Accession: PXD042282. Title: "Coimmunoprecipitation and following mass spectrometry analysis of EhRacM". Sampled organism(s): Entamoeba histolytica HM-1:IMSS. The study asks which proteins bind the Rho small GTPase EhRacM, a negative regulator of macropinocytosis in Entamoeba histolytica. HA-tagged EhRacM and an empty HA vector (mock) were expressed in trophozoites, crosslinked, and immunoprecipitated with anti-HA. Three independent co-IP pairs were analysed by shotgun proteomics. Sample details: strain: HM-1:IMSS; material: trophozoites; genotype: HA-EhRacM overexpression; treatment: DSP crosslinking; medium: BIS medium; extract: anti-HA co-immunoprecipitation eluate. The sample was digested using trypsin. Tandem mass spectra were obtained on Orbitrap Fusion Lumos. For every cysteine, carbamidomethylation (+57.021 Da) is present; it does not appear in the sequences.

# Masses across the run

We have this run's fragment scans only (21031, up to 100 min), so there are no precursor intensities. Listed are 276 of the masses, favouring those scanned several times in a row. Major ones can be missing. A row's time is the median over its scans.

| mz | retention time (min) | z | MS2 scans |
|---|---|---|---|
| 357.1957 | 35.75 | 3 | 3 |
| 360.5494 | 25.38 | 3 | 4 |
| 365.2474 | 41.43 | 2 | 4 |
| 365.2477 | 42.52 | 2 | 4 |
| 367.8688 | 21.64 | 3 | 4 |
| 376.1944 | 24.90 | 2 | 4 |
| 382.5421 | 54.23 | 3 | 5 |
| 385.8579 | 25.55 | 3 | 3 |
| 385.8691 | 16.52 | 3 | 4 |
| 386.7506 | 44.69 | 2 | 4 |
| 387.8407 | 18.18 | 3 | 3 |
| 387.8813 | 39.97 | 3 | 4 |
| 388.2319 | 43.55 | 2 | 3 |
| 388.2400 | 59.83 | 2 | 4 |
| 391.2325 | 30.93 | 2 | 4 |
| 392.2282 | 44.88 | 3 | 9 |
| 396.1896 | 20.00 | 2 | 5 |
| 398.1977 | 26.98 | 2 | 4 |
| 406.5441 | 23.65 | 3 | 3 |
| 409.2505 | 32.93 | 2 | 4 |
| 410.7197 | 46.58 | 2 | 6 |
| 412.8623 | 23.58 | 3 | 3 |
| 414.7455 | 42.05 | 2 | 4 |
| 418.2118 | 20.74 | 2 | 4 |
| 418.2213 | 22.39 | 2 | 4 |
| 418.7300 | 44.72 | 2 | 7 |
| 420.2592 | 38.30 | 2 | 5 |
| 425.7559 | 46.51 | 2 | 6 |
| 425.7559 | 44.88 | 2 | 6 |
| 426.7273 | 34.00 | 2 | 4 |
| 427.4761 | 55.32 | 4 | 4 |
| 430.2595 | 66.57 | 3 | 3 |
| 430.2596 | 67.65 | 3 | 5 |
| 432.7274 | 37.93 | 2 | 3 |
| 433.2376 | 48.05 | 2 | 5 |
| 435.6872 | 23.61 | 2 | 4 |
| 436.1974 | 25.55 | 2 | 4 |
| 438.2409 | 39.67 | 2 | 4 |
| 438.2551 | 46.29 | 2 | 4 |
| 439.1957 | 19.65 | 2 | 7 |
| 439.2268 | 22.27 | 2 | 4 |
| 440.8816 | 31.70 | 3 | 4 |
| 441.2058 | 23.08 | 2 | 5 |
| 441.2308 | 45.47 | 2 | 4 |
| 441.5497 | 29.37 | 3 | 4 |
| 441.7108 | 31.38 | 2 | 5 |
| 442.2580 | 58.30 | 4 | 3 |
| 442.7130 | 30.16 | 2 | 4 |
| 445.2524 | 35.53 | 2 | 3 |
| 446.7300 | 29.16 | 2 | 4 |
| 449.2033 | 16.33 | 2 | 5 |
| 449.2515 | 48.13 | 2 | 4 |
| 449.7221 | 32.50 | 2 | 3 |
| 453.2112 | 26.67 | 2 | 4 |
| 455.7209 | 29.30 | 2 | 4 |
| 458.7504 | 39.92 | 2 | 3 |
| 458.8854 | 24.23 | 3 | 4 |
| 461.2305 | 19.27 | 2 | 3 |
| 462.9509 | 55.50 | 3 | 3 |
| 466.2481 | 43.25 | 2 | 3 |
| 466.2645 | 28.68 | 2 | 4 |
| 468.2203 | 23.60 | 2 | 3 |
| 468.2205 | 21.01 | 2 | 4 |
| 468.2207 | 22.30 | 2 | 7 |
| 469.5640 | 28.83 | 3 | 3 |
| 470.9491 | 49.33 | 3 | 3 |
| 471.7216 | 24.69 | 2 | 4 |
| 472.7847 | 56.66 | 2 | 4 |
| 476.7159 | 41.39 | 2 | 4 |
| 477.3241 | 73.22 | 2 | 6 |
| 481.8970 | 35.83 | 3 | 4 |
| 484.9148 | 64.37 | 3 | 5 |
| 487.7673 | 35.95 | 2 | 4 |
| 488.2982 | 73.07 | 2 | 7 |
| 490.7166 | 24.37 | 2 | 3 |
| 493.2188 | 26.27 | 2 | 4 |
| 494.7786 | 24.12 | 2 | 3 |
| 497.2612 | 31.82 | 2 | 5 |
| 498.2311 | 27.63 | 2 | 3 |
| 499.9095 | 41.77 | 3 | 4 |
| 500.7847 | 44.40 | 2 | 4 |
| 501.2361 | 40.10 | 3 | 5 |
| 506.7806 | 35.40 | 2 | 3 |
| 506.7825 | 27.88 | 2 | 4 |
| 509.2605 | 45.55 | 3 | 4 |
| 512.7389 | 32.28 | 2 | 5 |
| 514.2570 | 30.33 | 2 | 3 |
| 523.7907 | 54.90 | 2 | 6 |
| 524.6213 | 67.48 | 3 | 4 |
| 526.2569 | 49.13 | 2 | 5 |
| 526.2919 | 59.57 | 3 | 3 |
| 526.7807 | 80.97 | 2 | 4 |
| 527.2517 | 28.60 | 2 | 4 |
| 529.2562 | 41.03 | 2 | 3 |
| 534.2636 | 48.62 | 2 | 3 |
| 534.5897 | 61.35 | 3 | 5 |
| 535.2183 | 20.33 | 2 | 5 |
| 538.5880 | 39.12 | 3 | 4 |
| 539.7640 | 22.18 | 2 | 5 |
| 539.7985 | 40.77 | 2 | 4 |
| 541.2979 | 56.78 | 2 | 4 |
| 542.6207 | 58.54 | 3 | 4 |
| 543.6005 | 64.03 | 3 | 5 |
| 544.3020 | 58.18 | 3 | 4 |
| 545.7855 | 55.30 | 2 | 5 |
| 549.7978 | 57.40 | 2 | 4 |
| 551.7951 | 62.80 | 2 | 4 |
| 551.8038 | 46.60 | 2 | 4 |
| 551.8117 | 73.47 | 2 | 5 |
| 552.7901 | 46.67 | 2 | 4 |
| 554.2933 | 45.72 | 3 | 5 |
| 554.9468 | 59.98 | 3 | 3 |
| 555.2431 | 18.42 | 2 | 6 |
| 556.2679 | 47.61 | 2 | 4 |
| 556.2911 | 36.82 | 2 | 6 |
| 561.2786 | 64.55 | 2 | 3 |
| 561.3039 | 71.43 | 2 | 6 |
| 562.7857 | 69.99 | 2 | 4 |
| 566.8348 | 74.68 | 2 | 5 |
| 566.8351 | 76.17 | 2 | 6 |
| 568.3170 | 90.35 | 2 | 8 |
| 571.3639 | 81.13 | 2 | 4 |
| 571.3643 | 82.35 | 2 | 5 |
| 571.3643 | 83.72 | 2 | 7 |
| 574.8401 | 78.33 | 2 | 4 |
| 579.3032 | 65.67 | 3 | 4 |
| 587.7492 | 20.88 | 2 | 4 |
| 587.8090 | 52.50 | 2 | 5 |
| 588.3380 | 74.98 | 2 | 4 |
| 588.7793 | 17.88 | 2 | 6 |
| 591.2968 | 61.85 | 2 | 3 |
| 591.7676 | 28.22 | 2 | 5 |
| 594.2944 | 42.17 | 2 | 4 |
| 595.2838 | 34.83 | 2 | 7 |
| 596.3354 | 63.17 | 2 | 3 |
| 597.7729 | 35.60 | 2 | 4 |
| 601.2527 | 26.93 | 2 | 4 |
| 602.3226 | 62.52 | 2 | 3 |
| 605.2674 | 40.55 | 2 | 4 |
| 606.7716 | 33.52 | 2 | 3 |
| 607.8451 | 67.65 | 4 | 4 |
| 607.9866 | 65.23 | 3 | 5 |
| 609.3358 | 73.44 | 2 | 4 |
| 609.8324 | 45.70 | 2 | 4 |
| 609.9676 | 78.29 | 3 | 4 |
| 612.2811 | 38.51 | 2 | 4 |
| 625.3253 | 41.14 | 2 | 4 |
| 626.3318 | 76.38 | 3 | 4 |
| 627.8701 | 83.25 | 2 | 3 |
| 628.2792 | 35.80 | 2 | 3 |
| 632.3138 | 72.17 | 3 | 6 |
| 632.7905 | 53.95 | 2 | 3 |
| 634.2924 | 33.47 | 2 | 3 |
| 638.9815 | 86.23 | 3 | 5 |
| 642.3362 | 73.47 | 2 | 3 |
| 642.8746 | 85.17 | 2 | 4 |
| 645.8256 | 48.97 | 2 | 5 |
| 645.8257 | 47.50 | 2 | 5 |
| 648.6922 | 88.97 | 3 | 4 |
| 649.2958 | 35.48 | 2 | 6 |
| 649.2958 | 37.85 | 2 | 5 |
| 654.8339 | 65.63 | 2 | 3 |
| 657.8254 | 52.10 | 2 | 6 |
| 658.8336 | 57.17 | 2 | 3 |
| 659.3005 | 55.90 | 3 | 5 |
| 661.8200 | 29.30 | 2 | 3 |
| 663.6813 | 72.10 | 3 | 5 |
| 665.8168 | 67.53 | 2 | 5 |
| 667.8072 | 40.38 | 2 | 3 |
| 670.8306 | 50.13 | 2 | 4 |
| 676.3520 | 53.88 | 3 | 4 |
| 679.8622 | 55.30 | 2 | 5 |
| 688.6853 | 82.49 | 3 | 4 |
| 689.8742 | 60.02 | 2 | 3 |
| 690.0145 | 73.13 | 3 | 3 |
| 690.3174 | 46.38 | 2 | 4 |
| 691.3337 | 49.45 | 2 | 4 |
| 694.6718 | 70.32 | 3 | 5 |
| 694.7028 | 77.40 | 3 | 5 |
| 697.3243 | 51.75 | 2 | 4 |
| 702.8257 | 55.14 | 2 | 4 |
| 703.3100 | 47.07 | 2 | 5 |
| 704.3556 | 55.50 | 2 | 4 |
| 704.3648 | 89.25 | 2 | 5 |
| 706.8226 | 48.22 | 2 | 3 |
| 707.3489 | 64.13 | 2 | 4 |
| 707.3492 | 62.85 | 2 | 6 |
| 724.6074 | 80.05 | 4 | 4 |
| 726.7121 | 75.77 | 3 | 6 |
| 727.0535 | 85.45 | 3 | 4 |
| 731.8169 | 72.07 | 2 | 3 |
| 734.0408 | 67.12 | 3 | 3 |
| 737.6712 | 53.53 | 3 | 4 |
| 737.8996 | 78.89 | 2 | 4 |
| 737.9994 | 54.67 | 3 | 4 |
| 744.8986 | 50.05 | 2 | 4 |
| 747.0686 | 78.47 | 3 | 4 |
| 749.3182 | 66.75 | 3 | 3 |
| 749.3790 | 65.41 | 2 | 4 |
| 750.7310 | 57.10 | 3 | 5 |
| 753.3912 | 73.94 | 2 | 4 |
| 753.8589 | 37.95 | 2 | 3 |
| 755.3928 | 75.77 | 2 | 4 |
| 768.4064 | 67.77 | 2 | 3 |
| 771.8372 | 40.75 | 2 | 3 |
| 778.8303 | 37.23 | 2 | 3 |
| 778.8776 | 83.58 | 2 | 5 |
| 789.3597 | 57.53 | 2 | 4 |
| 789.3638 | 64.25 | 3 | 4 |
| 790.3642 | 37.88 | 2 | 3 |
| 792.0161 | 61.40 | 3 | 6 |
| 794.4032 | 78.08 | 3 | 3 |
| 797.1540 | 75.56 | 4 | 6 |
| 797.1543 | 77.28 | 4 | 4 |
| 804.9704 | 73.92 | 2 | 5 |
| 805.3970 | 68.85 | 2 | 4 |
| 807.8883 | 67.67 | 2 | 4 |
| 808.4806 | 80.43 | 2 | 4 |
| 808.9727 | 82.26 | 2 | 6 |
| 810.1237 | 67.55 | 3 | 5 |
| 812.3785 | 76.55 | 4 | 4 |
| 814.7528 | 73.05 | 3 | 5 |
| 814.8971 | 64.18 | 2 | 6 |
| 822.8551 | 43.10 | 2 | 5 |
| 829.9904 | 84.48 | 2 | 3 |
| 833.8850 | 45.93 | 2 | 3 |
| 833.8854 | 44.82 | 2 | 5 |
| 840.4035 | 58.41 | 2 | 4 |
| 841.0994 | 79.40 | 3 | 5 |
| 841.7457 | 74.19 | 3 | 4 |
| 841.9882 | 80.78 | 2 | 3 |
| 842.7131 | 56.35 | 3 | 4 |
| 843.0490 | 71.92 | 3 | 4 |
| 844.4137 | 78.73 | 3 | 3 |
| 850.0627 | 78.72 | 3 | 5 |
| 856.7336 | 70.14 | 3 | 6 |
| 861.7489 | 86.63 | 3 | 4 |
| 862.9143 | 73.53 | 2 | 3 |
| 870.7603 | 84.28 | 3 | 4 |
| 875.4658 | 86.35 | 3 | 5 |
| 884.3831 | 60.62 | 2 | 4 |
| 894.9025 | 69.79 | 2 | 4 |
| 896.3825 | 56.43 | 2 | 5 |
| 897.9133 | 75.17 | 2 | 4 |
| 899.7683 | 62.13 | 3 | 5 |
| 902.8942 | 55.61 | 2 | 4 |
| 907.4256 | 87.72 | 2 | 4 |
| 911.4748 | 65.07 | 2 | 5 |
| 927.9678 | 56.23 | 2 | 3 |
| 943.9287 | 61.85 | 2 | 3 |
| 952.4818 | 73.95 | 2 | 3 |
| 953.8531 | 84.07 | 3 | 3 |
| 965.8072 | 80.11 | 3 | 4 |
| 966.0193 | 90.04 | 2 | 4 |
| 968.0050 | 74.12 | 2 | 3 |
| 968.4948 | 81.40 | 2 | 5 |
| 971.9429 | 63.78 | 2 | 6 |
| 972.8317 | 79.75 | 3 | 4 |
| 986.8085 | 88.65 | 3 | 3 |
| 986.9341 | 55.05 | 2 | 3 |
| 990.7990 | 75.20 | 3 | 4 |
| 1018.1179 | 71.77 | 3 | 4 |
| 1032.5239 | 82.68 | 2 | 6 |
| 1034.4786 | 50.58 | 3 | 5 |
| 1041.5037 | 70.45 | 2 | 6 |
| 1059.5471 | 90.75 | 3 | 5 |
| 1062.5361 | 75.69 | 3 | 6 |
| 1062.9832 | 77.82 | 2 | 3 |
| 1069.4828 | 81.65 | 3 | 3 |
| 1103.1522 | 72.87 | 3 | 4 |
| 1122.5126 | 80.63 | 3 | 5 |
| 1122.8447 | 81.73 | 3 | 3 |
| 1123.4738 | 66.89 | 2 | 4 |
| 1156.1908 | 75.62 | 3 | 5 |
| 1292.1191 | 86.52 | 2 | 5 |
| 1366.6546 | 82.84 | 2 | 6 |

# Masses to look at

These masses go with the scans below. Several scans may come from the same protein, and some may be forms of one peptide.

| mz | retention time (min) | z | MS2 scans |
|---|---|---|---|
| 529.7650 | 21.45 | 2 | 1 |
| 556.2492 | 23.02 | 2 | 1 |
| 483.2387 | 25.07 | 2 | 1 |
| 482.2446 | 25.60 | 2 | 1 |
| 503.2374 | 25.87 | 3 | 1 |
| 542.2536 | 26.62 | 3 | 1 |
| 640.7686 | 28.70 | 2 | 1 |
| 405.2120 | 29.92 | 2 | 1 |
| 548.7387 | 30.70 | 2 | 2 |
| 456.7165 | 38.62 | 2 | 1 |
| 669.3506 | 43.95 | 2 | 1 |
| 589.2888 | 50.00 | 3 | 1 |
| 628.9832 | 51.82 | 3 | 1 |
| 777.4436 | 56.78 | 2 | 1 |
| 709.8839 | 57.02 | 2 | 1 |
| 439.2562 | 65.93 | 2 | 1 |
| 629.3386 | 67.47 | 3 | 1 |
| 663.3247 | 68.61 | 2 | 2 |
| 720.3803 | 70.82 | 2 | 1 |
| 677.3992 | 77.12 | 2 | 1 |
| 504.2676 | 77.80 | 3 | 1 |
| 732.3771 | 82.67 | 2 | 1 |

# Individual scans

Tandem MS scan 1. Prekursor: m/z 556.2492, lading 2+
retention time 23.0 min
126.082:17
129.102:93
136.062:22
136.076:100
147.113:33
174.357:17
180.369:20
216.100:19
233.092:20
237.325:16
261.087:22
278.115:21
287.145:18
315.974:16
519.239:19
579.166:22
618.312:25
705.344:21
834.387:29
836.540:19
Suggested sequence: YNESVNEEK (almost certain)
Ions assigned: imm Y = 136.076, y1-H2O+ = 129.102, y1+ = 147.113, y7+ = 834.387, y5+ = 618.312, b2-NH3+ = 261.087, y6+ = 705.344, b2+ = 278.115, y4+ = 519.239

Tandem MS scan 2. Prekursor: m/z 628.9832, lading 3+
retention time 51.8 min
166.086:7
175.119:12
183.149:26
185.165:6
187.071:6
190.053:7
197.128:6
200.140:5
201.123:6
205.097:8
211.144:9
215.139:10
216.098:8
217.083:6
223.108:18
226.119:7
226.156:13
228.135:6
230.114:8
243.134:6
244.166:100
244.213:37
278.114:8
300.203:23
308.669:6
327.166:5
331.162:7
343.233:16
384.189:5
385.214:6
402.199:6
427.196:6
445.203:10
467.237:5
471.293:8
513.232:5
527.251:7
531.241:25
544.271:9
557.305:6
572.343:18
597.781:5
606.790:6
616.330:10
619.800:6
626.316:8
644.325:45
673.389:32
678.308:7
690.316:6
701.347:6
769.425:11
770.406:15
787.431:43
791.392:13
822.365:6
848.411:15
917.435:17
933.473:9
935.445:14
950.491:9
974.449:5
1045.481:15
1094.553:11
Suggested sequence: TDKGEIFGSYNTTQVPK (almost certain)
Ions assigned: y2+ = 244.166, b6+ = 644.325, y7+ = 787.431, y6+ = 673.389, b5+ = 531.241, y5+ = 572.343, b9-H2O+ = 917.435, y3+ = 343.233, b8+ = 848.411, y7-NH3+ = 770.406, b9+ = 935.445, b7+ = 791.392, y2-H2O+ = 226.156, y7-H2O+ = 769.425, y10+ = 1094.553, int EI-CO = 215.139, int NTTQ = 445.203, a6+ = 616.330, y8+ = 950.491, y8-NH3+ = 933.473, int FG = 205.097, b6-H2O+ = 626.316, int TQ = 230.114, int YN = 278.114, y4+ = 471.293, int NT = 216.098, int TTQ = 331.162, int VP = 197.128, b11++ = 606.790, int EI = 243.134, int QV = 228.135, b2+ = 217.083, b4+ = 402.199, y7-H2O++ = 385.214, int GE = 187.071, b3-H2O+ = 327.166, y8-NH3++ = 467.237, b11-H2O++ = 597.781, b4-H2O+ = 384.189, int QV-CO = 200.140, b5-H2O+ = 513.232

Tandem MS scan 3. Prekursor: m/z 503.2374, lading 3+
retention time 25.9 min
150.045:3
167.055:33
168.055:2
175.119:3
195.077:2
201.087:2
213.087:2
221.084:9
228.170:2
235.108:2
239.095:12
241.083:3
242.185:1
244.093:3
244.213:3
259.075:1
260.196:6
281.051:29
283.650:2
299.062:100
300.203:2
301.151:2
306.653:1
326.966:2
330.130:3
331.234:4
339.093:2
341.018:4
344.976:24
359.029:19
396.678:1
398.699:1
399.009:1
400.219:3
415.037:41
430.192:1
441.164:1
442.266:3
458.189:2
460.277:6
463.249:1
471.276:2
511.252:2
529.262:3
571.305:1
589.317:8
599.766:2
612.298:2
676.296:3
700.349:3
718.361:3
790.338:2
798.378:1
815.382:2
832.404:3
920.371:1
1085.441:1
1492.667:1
Suggested sequence: VKGDEM[+15.9949]NEEEAIK (highly likely)
Ions assigned: y5+ = 589.317, y4+ = 460.277, y2+ = 260.196, y3+ = 331.234, y6+ = 718.361, y7+ = 832.404, b5+ = 529.262, b6+ = 676.296, b4+ = 400.219, y6-H2O+ = 700.349, y4-H2O+ = 442.266, y7-NH3+ = 815.382, b6-CH4SO+ = 612.298, b7+ = 790.338, b2+ = 228.170, b5-H2O+ = 511.252, y5-H2O+ = 571.305, y2-H2O+ = 242.185

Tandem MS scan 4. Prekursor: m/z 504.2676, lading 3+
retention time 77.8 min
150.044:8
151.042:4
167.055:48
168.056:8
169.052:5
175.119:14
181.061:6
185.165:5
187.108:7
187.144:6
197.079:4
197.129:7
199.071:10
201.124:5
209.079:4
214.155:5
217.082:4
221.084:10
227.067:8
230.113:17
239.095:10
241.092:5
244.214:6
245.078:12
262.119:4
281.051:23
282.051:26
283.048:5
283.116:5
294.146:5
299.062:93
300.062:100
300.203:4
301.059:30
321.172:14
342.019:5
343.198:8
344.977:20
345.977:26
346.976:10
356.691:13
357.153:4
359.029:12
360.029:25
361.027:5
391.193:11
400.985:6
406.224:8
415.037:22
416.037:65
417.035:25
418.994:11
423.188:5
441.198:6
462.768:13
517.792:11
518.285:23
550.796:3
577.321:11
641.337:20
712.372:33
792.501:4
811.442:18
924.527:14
Suggested sequence: EDLTQLVAHLTDR (almost certain)
Ions assigned: y6+ = 712.372, y9-NH3++ = 518.285, y5+ = 641.337, y7+ = 811.442, y8+ = 924.527, y5++ = 321.172, y1+ = 175.119, y6++ = 356.691, y8++ = 462.768, b2+ = 245.078, y10++ = 577.321, y3+ = 391.193, y9-H2O++ = 517.792, int LTQ = 343.198, y7++ = 406.224, b2-H2O+ = 227.067, b4-H2O+ = 441.198, a2+ = 217.082

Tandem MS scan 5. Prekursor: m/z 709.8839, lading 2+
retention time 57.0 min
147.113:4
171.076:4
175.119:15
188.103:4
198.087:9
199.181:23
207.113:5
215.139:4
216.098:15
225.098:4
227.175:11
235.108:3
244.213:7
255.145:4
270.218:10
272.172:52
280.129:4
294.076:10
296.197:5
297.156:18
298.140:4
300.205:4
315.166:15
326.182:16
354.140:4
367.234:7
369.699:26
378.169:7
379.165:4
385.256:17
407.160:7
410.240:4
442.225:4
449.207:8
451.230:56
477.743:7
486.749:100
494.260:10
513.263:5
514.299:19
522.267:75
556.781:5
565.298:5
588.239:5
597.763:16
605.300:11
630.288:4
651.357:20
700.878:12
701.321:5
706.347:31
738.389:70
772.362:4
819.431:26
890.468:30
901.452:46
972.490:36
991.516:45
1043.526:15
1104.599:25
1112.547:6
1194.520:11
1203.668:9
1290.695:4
Suggested sequence: QSVLTAITSTQNR (almost certain)
Ions assigned: y9+ = 991.516, y6+ = 706.347, y8+ = 890.468, y7+ = 819.431, y10+ = 1104.599, b3-H2O+ = 297.156, b3+ = 315.166, y1+ = 175.119, b2+ = 216.098, prec-H2O++ = 700.878, y5+ = 605.300, y11+ = 1203.668, b2-H2O+ = 198.087, a2+ = 188.103, b4-H2O+ = 410.240, y12+ = 1290.695, b3-NH3+ = 298.140

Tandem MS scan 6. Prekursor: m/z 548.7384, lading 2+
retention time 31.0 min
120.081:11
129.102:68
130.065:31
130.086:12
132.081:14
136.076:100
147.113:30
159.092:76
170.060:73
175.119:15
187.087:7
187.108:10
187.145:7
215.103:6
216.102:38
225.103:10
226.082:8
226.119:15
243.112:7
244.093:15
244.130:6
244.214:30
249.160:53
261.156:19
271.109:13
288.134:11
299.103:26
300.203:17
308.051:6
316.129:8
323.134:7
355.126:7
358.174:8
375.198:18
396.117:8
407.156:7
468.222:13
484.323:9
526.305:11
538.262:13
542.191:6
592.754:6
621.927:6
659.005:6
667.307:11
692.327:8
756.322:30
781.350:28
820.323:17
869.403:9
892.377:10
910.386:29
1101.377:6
Suggested sequence: WENEYNNK (almost certain)
Ions assigned: imm Y = 136.076, imm W = 159.092, y1-H2O+ = 129.102, y1+ = 147.113, y7+ = 910.386, y6+ = 781.350, y2+ = 261.156, y3+ = 375.198, y4+ = 538.262, y1-NH3+ = 130.086, a2+ = 288.134, y5+ = 667.307, y7-H2O+ = 892.377, b2+ = 316.129, y3-NH3+ = 358.174, int NEY = 407.156, y2-NH3+ = 244.130, b4-NH3+ = 542.191

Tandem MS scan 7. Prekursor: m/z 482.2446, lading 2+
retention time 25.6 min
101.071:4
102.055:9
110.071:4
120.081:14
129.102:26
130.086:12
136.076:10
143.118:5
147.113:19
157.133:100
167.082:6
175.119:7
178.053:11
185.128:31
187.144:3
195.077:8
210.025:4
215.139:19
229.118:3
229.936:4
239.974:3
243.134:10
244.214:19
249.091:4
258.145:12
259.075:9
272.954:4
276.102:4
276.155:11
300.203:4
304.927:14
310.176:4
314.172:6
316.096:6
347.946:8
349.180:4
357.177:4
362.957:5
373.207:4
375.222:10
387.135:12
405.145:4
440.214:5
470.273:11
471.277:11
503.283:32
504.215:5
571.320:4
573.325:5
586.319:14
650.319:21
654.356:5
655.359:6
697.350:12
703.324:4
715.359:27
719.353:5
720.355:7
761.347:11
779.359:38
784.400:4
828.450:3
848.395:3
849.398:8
Suggested sequence: ALEM[+15.9949]GAVEK (almost certain)
Ions assigned: a2+ = 157.133, y7+ = 779.359, y5+ = 503.283, b2+ = 185.128, y7-CH4SO+ = 715.359, y1-H2O+ = 129.102, y6+ = 650.319, y1+ = 147.113, int LE-CO = 215.139, y6-CH4SO+ = 586.319, y1-NH3+ = 130.086, y2-H2O+ = 258.145, y2+ = 276.155, y7-H2O+ = 761.347, y3+ = 375.222, int LE = 243.134, imm E = 102.055, b3+ = 314.172, int EM[+15.9949]GA = 405.145, int M[+15.9949]GA = 276.102, int GAVE = 357.177, int VE = 229.118, y8-CH4SO+ = 828.450

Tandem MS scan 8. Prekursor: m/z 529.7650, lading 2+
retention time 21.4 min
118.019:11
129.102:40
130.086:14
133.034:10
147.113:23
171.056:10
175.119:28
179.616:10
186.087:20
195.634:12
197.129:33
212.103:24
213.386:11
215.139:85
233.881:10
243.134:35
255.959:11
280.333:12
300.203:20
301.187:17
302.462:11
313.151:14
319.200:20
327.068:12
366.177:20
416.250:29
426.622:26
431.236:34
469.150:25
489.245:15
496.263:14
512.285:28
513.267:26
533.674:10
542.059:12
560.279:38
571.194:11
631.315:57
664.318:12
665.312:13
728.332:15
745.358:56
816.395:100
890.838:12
Suggested sequence: ELANAEQQR (almost certain)
Ions assigned: y7+ = 816.395, a2+ = 215.139, y5+ = 631.315, y6+ = 745.358, y4+ = 560.279, b2+ = 243.134, y3+ = 431.236, y1+ = 175.119, int AN = 186.087, y6-NH3+ = 728.332

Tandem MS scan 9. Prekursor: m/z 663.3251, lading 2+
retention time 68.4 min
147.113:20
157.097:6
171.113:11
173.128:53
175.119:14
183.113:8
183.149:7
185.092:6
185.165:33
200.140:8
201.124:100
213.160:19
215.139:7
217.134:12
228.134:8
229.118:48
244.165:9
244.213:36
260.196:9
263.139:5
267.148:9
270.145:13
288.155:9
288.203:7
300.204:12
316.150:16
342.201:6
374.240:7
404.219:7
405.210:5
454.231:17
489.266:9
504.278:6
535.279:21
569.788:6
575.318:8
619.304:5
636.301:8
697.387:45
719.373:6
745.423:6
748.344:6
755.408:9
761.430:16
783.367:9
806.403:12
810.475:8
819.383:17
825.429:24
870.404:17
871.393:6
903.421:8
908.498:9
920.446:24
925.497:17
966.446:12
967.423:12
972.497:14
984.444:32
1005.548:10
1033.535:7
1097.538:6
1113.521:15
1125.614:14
Suggested sequence: DLINSFM[+15.9949]DNIK (almost certain)
Ions assigned: a2+ = 201.124, b2+ = 229.118, y8+ = 984.444, y8-CH4SO+ = 920.446, y1+ = 147.113, y7+ = 870.404, y7-CH4SO+ = 806.403, y8-NH3+ = 967.423, y6+ = 783.367, y2+ = 260.196, y4+ = 489.266, y5+ = 636.301, y3+ = 374.240, y9-CH4SO+ = 1033.535, y9+ = 1097.538, b3+ = 342.201, y6-CH4SO+ = 719.373

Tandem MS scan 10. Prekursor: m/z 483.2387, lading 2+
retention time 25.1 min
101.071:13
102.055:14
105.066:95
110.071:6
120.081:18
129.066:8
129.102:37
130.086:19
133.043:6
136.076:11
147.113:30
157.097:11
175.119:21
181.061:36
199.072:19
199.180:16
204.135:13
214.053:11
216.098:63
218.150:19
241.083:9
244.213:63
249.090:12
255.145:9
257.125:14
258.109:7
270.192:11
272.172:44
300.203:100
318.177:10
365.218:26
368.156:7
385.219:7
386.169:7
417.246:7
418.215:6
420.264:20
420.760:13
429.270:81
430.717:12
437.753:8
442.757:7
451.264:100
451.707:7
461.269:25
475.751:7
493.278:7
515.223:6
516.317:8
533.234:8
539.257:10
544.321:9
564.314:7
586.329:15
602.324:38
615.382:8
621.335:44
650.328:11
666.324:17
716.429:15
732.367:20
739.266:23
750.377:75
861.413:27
Suggested sequence: SQEGAQFAK (almost certain)
Ions assigned: y7+ = 750.377, b2+ = 216.098, y6+ = 621.335, y1-H2O+ = 129.102, y1+ = 147.113, y8-NH3+ = 861.413, y3+ = 365.218, y7-H2O+ = 732.367, b2-NH3+ = 199.072, y1-NH3+ = 130.086, y2+ = 218.150, imm F = 120.081, int GAQ = 257.125, imm E = 102.055, imm Q = 101.071, y8-H2O++ = 430.717, int EGA = 258.109, int QEGA = 386.169, y4+ = 493.278, y5+ = 564.314

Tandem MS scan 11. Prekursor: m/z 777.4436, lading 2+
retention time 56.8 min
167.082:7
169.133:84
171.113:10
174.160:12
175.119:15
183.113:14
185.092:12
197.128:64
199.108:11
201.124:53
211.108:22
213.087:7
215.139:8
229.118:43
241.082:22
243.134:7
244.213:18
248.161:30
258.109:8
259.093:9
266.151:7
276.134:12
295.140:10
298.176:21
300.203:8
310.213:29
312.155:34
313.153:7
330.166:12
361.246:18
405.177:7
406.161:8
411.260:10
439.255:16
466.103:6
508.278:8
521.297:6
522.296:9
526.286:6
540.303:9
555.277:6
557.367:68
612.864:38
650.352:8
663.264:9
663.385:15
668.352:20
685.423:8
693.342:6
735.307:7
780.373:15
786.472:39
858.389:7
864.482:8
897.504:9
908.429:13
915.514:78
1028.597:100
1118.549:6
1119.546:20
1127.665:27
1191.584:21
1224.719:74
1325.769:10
Suggested sequence: EVTPVIETQPVITK (almost certain)
Ions assigned: y9+ = 1028.597, int PV-CO = 169.133, y8+ = 915.514, y11+ = 1224.719, y5+ = 557.367, int PV = 197.128, a2+ = 201.124, b2+ = 229.118, y7+ = 786.472, y11++ = 612.864, b3-H2O+ = 312.155, y2+ = 248.161, int PVI = 310.213, y10+ = 1127.665, b2-H2O+ = 211.108, int VTP = 298.176, y3+ = 361.246, int PVIE = 439.255, y12++ = 663.385, b3+ = 330.166, int TP = 199.108, int TP-CO = 171.113, y12+ = 1325.769, int TPVI = 411.260, y8-H2O+ = 897.504, int PVIET = 540.303, b5-H2O+ = 508.278, y6+ = 685.423, int IT = 215.139, int IE = 243.134, b5+ = 526.286

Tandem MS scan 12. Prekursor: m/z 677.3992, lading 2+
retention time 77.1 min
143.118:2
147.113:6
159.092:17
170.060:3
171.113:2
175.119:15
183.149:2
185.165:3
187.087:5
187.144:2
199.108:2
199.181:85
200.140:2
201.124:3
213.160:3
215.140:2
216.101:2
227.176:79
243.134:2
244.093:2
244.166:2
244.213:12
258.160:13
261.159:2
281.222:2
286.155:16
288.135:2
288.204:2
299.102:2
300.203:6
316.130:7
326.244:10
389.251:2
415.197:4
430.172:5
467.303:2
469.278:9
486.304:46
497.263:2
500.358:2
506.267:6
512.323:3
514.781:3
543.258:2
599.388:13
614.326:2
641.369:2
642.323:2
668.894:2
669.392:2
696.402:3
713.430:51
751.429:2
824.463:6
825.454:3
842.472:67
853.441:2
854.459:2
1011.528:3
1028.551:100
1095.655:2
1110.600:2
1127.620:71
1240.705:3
Suggested sequence: LIVWENLPTIR (almost certain)
Ions assigned: y8+ = 1028.551, a2+ = 199.181, b2+ = 227.176, y9+ = 1127.620, y7+ = 842.472, y6+ = 713.430, y4+ = 486.304, imm W = 159.092, int VW = 286.155, y1+ = 175.119, y5+ = 599.388, int VW-CO = 258.160, b3+ = 326.244, y4-NH3+ = 469.278, int WE = 316.130, y8-NH3++ = 506.267, y7-H2O+ = 824.463, int WEN = 430.172, int VWE = 415.197, b4+ = 512.323, int IV-CO = 185.165, y7-NH3+ = 825.454, y6-NH3+ = 696.402, y8-NH3+ = 1011.528, y10+ = 1240.705, y8++ = 514.781, int IV = 213.160, y2+ = 288.204, int EN = 244.093, int PT-CO = 171.113, b5+ = 641.369, int WENL = 543.258, int TI = 215.140, int PT = 199.108, y3+ = 389.251, int TI-CO = 187.144, y9-NH3+ = 1110.600, int WE-CO = 288.135

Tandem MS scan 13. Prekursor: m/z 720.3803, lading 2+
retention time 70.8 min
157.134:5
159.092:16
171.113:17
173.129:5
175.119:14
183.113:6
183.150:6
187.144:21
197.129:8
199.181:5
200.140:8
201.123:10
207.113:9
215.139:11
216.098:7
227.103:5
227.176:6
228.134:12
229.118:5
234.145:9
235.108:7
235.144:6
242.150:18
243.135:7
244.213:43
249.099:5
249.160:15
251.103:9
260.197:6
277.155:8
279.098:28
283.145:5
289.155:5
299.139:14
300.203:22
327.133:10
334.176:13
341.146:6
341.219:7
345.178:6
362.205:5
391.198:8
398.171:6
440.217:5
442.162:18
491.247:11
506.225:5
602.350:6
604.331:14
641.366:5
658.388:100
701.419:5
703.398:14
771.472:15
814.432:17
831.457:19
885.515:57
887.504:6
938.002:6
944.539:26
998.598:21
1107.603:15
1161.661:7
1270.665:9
Suggested sequence: YDYINIPVSISR (almost certain)
Ions assigned: y6+ = 658.388, y8+ = 885.515, b2+ = 279.098, y9+ = 998.598, b3+ = 442.162, y7+ = 771.472, y1+ = 175.119, a2+ = 251.103, int YIN = 391.198, y10+ = 1161.661, int INI = 341.219, int DYIN = 506.225, y6-NH3+ = 641.366

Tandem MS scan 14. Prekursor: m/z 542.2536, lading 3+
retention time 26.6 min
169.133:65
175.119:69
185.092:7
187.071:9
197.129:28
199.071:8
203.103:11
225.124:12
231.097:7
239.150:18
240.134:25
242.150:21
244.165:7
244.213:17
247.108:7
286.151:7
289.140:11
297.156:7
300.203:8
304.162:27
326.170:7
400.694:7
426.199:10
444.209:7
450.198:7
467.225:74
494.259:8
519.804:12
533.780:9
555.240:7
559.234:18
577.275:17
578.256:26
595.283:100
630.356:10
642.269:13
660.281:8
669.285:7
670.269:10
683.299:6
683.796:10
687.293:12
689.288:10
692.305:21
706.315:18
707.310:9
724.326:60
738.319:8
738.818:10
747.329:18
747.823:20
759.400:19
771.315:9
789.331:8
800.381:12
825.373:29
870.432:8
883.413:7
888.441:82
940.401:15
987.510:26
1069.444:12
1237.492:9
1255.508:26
Suggested sequence: IQKGEEDTEQYER (almost certain)
Ions assigned: y4+ = 595.283, y3+ = 467.225, y1+ = 175.119, y5+ = 724.326, y6+ = 825.373, y2+ = 304.162, y10+ = 1255.508, y4-NH3+ = 578.256, b2+ = 242.150, y11++ = 692.305, y12-NH3++ = 747.823, y12-H2O++ = 747.329, y5-H2O+ = 706.315, y4-H2O+ = 577.275, y7+ = 940.401, y8+ = 1069.444, b2-NH3+ = 225.124, b7+ = 800.381, int TE-CO = 203.103, y4-H2O++ = 289.140, y11-NH3++ = 683.796, int GE = 187.071, y10-H2O+ = 1237.492, int TE = 231.097, y3-NH3+ = 450.198, int KGEE = 444.209, b7++ = 400.694, y2-H2O+ = 286.151, b8-H2O+ = 883.413, y11-H2O++ = 683.299

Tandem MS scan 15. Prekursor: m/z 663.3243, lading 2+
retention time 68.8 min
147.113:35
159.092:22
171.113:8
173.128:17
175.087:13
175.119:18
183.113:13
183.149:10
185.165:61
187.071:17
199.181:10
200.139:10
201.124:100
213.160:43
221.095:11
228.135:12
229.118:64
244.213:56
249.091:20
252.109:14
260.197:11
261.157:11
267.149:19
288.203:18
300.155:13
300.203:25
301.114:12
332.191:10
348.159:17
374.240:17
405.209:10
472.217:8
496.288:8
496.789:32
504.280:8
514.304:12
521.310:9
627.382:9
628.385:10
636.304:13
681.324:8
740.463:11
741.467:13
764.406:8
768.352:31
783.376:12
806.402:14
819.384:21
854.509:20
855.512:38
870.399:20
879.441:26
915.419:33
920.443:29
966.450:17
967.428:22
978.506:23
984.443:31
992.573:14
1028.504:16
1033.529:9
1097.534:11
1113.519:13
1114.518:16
The same precursor as scan 9 and at about the same time. The peaks in common include scan 9's y1+, y2+, y3+, y5+, y6+, y7+, y8+ and y9+.
Suggested sequence: DLINSFM[+15.9949]DNIK (almost certain)
Ions assigned: a2+ = 201.124, b2+ = 229.118, y1+ = 147.113, y8+ = 984.443, y8-CH4SO+ = 920.443, y8-NH3+ = 967.428, y7+ = 870.399, y3+ = 374.240, y7-CH4SO+ = 806.402, y5+ = 636.304, y6+ = 783.376, y2+ = 260.197, y9+ = 1097.534, y9-CH4SO+ = 1033.529

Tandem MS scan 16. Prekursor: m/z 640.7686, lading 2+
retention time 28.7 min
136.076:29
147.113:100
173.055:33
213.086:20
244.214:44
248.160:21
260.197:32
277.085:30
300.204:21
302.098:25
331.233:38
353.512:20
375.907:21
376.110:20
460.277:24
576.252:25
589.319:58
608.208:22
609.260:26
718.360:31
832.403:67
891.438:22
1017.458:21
Relative to scan 3, this peptide measures about 227.17 Da lighter. The peaks in common include scan 3's y2+, y3+, y4+, y5+, y6+ and y7+. Moved by the same mass: scan 3's b4+ to 173.055 (b2+ here), b5+ to 302.098 (b3+ here).
Suggested sequence: GDEM[+15.9949]NEEEAIK (almost certain)
Ions assigned: y1+ = 147.113, y7+ = 832.403, y5+ = 589.319, y3+ = 331.233, b2+ = 173.055, y2+ = 260.197, y6+ = 718.360, int EM[+15.9949] = 277.085, b3+ = 302.098, y4+ = 460.277

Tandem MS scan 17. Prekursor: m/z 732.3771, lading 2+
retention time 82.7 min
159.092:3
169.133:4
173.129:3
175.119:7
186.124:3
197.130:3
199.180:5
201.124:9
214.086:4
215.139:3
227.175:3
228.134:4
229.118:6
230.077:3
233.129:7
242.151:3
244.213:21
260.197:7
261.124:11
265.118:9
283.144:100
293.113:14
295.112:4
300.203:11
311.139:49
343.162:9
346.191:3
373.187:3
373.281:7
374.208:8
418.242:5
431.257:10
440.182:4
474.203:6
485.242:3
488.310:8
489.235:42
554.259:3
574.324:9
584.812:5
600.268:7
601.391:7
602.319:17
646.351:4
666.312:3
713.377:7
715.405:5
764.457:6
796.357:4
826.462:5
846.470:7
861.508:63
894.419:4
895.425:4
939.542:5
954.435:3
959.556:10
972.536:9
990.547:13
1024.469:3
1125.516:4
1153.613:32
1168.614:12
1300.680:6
Suggested sequence: YFYEPYLDILK (almost certain)
Ions assigned: a2+ = 283.144, y7+ = 861.508, b2+ = 311.139, int PYLD = 489.235, y9+ = 1153.613, int PYLDI = 602.319, int YE = 293.113, y8+ = 990.547, int PY = 261.124, y7++ = 431.257, y8-H2O+ = 972.536, int LD-CO = 201.124, int YE-CO = 265.118, int PYL = 374.208, y4+ = 488.310, y3+ = 373.281, y2+ = 260.197, y5+ = 601.391, int PY-CO = 233.129, int LD = 229.118, y6+ = 764.457, b3+ = 474.203, y10+ = 1300.680, int PYLDIL = 715.405, int IL-CO = 199.180, int FYE = 440.182, int IL = 227.175

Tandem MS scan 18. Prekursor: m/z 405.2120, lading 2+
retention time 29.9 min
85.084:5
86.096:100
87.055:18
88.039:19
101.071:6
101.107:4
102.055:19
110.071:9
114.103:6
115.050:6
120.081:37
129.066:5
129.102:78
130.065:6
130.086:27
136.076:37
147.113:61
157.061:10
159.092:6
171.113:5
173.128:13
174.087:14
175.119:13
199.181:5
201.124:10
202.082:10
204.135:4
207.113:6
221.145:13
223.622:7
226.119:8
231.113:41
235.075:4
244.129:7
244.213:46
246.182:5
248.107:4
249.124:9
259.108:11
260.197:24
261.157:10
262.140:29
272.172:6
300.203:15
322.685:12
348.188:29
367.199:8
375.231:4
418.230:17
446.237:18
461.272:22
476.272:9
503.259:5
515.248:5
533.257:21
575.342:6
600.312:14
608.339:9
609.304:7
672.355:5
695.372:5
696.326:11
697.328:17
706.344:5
Suggested sequence: NSFISNK (almost certain)
Ions assigned: imm L/I = 86.096, y1-H2O+ = 129.102, y1+ = 147.113, imm F = 120.081, y3+ = 348.188, y1-NH3+ = 130.086, y4+ = 461.272, a1+ = 87.055, a2+ = 174.087, b2+ = 202.082, y2+ = 261.157, y5+ = 608.339, y2-NH3+ = 244.129, y6+ = 695.372, imm K = 101.107

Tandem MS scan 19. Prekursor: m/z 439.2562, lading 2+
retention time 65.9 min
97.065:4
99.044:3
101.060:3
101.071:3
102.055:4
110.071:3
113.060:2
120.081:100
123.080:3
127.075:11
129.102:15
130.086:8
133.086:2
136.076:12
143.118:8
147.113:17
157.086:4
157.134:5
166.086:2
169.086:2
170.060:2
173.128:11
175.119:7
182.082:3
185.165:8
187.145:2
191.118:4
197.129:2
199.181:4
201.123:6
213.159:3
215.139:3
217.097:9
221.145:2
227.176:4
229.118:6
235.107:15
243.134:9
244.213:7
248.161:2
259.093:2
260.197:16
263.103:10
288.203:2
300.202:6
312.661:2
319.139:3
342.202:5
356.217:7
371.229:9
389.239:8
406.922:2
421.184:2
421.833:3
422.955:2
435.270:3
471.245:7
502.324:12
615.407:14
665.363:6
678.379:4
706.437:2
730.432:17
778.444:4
Suggested sequence: FDIIEIK (more likely than not) or FDLLEIK (less likely)
I/L variants: identical fragment masses.
Ions assigned (best match): imm F = 120.081, y6+ = 730.432, y1+ = 147.113, y2+ = 260.197, y1-H2O+ = 129.102, a2+ = 235.107, y5+ = 615.407, y4+ = 502.324, b2+ = 263.103, y3-H2O+ = 371.229, int IE = 243.134, y3+ = 389.239, y1-NH3+ = 130.086, int IIE = 356.217, int DIIE = 471.245, int DI-CO = 201.123, int DI = 229.118, int DII = 342.202, imm E = 102.055, int II-CO = 199.181, int II = 227.176, int IE-CO = 215.139

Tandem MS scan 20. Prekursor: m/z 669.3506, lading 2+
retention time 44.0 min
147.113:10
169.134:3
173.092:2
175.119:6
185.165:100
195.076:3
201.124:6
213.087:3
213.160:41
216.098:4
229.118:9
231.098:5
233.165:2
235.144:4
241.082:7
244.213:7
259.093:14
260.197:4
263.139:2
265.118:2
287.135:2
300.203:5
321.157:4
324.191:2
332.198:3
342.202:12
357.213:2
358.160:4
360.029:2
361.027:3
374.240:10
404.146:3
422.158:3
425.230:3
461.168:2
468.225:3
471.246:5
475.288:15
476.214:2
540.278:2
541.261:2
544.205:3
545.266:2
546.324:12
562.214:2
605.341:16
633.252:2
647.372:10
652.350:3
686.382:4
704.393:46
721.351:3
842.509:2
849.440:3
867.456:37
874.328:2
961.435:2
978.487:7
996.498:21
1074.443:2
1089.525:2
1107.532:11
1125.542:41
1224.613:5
Suggested sequence: LVEEYGTATNIK (almost certain)
Ions assigned: a2+ = 185.165, y7+ = 704.393, y10+ = 1125.542, b2+ = 213.160, y8+ = 867.456, y9+ = 996.498, y4+ = 475.288, int EE = 259.093, y5+ = 546.324, b3+ = 342.202, y10-H2O+ = 1107.532, y1+ = 147.113, y3+ = 374.240, y6+ = 647.372, int VE = 229.118, int EE-H2O = 241.082, y9-H2O+ = 978.487, int VE-CO = 201.124, int EE-CO = 231.098, b4+ = 471.246, y11+ = 1224.613, y7-H2O+ = 686.382, int VEE = 358.160, y2+ = 260.197, int TN = 216.098, y8-H2O+ = 849.440, int EEY-H2O = 404.146, y8-H2O++ = 425.230, int EEY = 422.158, y3-NH3+ = 357.213, int ATN = 287.135, int TA = 173.092, y6++ = 324.191

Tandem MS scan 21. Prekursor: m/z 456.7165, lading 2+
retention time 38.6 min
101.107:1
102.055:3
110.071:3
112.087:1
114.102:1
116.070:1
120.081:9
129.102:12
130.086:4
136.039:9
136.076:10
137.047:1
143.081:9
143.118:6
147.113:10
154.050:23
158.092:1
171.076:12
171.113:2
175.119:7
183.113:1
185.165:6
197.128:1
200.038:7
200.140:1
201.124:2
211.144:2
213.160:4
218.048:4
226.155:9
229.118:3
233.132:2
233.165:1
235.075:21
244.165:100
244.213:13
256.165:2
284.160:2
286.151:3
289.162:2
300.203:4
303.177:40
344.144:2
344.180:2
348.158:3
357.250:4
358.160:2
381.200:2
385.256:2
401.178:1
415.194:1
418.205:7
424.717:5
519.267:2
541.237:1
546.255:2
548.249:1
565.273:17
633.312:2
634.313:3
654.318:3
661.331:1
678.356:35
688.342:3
Suggested sequence: SM[+15.9949]LFDQR (almost certain)
Ions assigned: y2+ = 303.177, y5+ = 678.356, b2+ = 235.075, y4+ = 565.273, b2-CH4SO+ = 171.076, imm F = 120.081, y1+ = 175.119, y3+ = 418.205, prec-CH4SO++ = 424.717, y2-NH3+ = 286.151, b3+ = 348.158, b5-CH4SO+ = 546.255, b3-CH4SO+ = 284.160, y1-NH3+ = 158.092, y5-NH3+ = 661.331, imm R-NH3 = 112.087, y4-NH3+ = 548.249, y3-NH3+ = 401.178

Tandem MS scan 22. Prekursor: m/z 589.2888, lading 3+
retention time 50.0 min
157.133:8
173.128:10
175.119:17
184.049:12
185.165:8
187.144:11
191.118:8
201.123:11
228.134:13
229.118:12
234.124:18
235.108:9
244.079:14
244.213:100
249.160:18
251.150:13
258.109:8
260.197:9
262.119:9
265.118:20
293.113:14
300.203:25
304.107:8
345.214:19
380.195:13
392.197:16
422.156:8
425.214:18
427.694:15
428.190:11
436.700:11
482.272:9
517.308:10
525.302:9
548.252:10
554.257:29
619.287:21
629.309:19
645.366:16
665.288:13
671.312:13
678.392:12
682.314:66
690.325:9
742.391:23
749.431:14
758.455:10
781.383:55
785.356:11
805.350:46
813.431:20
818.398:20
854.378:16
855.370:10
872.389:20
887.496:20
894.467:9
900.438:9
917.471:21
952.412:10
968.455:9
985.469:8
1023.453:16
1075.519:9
Suggested sequence: LHEYQNSLVQEYSR (almost certain)
Ions assigned: y5+ = 682.314, y6+ = 781.383, y4+ = 554.257, b7+ = 872.389, y3+ = 425.214, y1+ = 175.119, b7-H2O+ = 854.378, b7-H2O++ = 427.694, y5-NH3+ = 665.288, b5+ = 671.312, b2+ = 251.150, b3+ = 380.195, b6+ = 785.356, b7++ = 436.700, b7-NH3+ = 855.370, y7+ = 894.467, b8-NH3+ = 968.455, b8+ = 985.469

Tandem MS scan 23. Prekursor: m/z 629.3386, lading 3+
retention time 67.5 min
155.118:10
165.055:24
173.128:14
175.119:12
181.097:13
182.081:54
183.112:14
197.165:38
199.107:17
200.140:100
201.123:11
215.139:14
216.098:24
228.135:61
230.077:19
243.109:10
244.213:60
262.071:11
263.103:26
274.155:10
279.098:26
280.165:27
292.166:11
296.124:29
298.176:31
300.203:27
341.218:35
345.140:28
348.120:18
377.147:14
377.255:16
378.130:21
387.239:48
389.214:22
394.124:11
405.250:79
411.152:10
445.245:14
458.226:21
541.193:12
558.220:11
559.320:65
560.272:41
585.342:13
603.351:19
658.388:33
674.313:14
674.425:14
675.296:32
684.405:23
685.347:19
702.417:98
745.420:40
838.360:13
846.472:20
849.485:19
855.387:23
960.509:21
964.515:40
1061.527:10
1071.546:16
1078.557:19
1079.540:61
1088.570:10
Suggested sequence: NLISQEIQNTSVGLNQK (almost certain)
Ions assigned: a2+ = 200.140, y5+ = 559.320, b2+ = 228.135, y7+ = 745.420, b3+ = 341.218, y6+ = 658.388, int SQE = 345.140, y5++ = 280.165, y3+ = 389.214, int ISQE = 458.226, y9+ = 960.509, y8+ = 846.472, b6+ = 685.347, y10-NH3+ = 1071.546, y10+ = 1088.570

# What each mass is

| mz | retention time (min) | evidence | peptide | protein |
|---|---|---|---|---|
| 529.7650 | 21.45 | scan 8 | ELANAEQQR | Uncharacterized protein (C4M339) |
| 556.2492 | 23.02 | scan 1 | YNESVNEEK | Uncharacterized protein (C4M339) |
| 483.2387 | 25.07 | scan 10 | SQEGAQFAK | Eukaryotic peptide chain release factor subunit 1, putative (C4LSV8) |
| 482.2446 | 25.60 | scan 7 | ALEM[+15.9949]GAVEK | Eukaryotic peptide chain release factor subunit 1, putative (C4LSV8) |
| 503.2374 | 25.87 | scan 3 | VKGDEM[+15.9949]NEEEAIK | Eukaryotic peptide chain release factor subunit 1, putative (C4LSV8) |
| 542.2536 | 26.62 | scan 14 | IQKGEEDTEQYER | Uncharacterized protein (C4M339) |
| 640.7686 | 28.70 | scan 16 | GDEM[+15.9949]NEEEAIK | Eukaryotic peptide chain release factor subunit 1, putative (C4LSV8) |
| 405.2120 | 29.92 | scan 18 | NSFISNK | TLDc domain-containing protein (C4LXF2) |
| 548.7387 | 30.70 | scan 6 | WENEYNNK | Uncharacterized protein (C4M339) |
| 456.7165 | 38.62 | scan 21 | SM[+15.9949]LFDQR | Eukaryotic peptide chain release factor subunit 1, putative (C4LSV8) |
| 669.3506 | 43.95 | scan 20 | LVEEYGTATNIK | Eukaryotic peptide chain release factor subunit 1, putative (C4LSV8) |
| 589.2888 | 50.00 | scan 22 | LHEYQNSLVQEYSR | Uncharacterized protein (C4M339) |
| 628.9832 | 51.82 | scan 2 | TDKGEIFGSYNTTQVPK | TLDc domain-containing protein (C4LXF2) |
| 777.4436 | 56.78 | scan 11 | EVTPVIETQPVITK | TLDc domain-containing protein (C4LXF2) |
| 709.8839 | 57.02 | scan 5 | QSVLTAITSTQNR | Eukaryotic peptide chain release factor subunit 1, putative (C4LSV8) |
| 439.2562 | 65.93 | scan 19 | FDIIEIK (I or L uncertain) | Uncharacterized protein (C4M339) |
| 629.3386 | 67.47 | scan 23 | NLISQEIQNTSVGLNQK | Uncharacterized protein (C4M339) |
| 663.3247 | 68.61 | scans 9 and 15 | DLINSFM[+15.9949]DNIK | Eukaryotic peptide chain release factor subunit 1, putative (C4LSV8) |
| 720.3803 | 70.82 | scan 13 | YDYINIPVSISR | Uncharacterized protein (C4M339) |
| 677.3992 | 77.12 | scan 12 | LIVWENLPTIR | Eukaryotic peptide chain release factor subunit 1, putative (C4LSV8) |
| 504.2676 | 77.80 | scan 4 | EDLTQLVAHLTDR | TLDc domain-containing protein (C4LXF2) |
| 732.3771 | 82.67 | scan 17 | YFYEPYLDILK | TLDc domain-containing protein (C4LXF2) |

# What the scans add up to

- Scans 1, 6, 8, 13, 14, 19, 22 and 23: 8 peptides of Uncharacterized protein (EHI_059690, C4M339). These scans cover residues 118-134, 155-161, 352-365, 564-572, 606-618, 696-707, 715-722 and 738-746 of its 905 residues.
- Scans 2, 4, 11, 17 and 18: 5 peptides of TLDc domain-containing protein (EHI_130740, C4LXF2). These scans cover residues 8-20, 59-83, 123-139 and 204-210 of its 244 residues.
- Scans 3, 5, 7, 9, 10, 12, 15, 16, 20 and 21: 9 peptides of Eukaryotic peptide chain release factor subunit 1, putative (EHI_152750, C4LSV8). These scans cover residues 10-22, 61-72, 78-90, 247-253, 293-303, 319-338 and 405-413 of its 468 residues.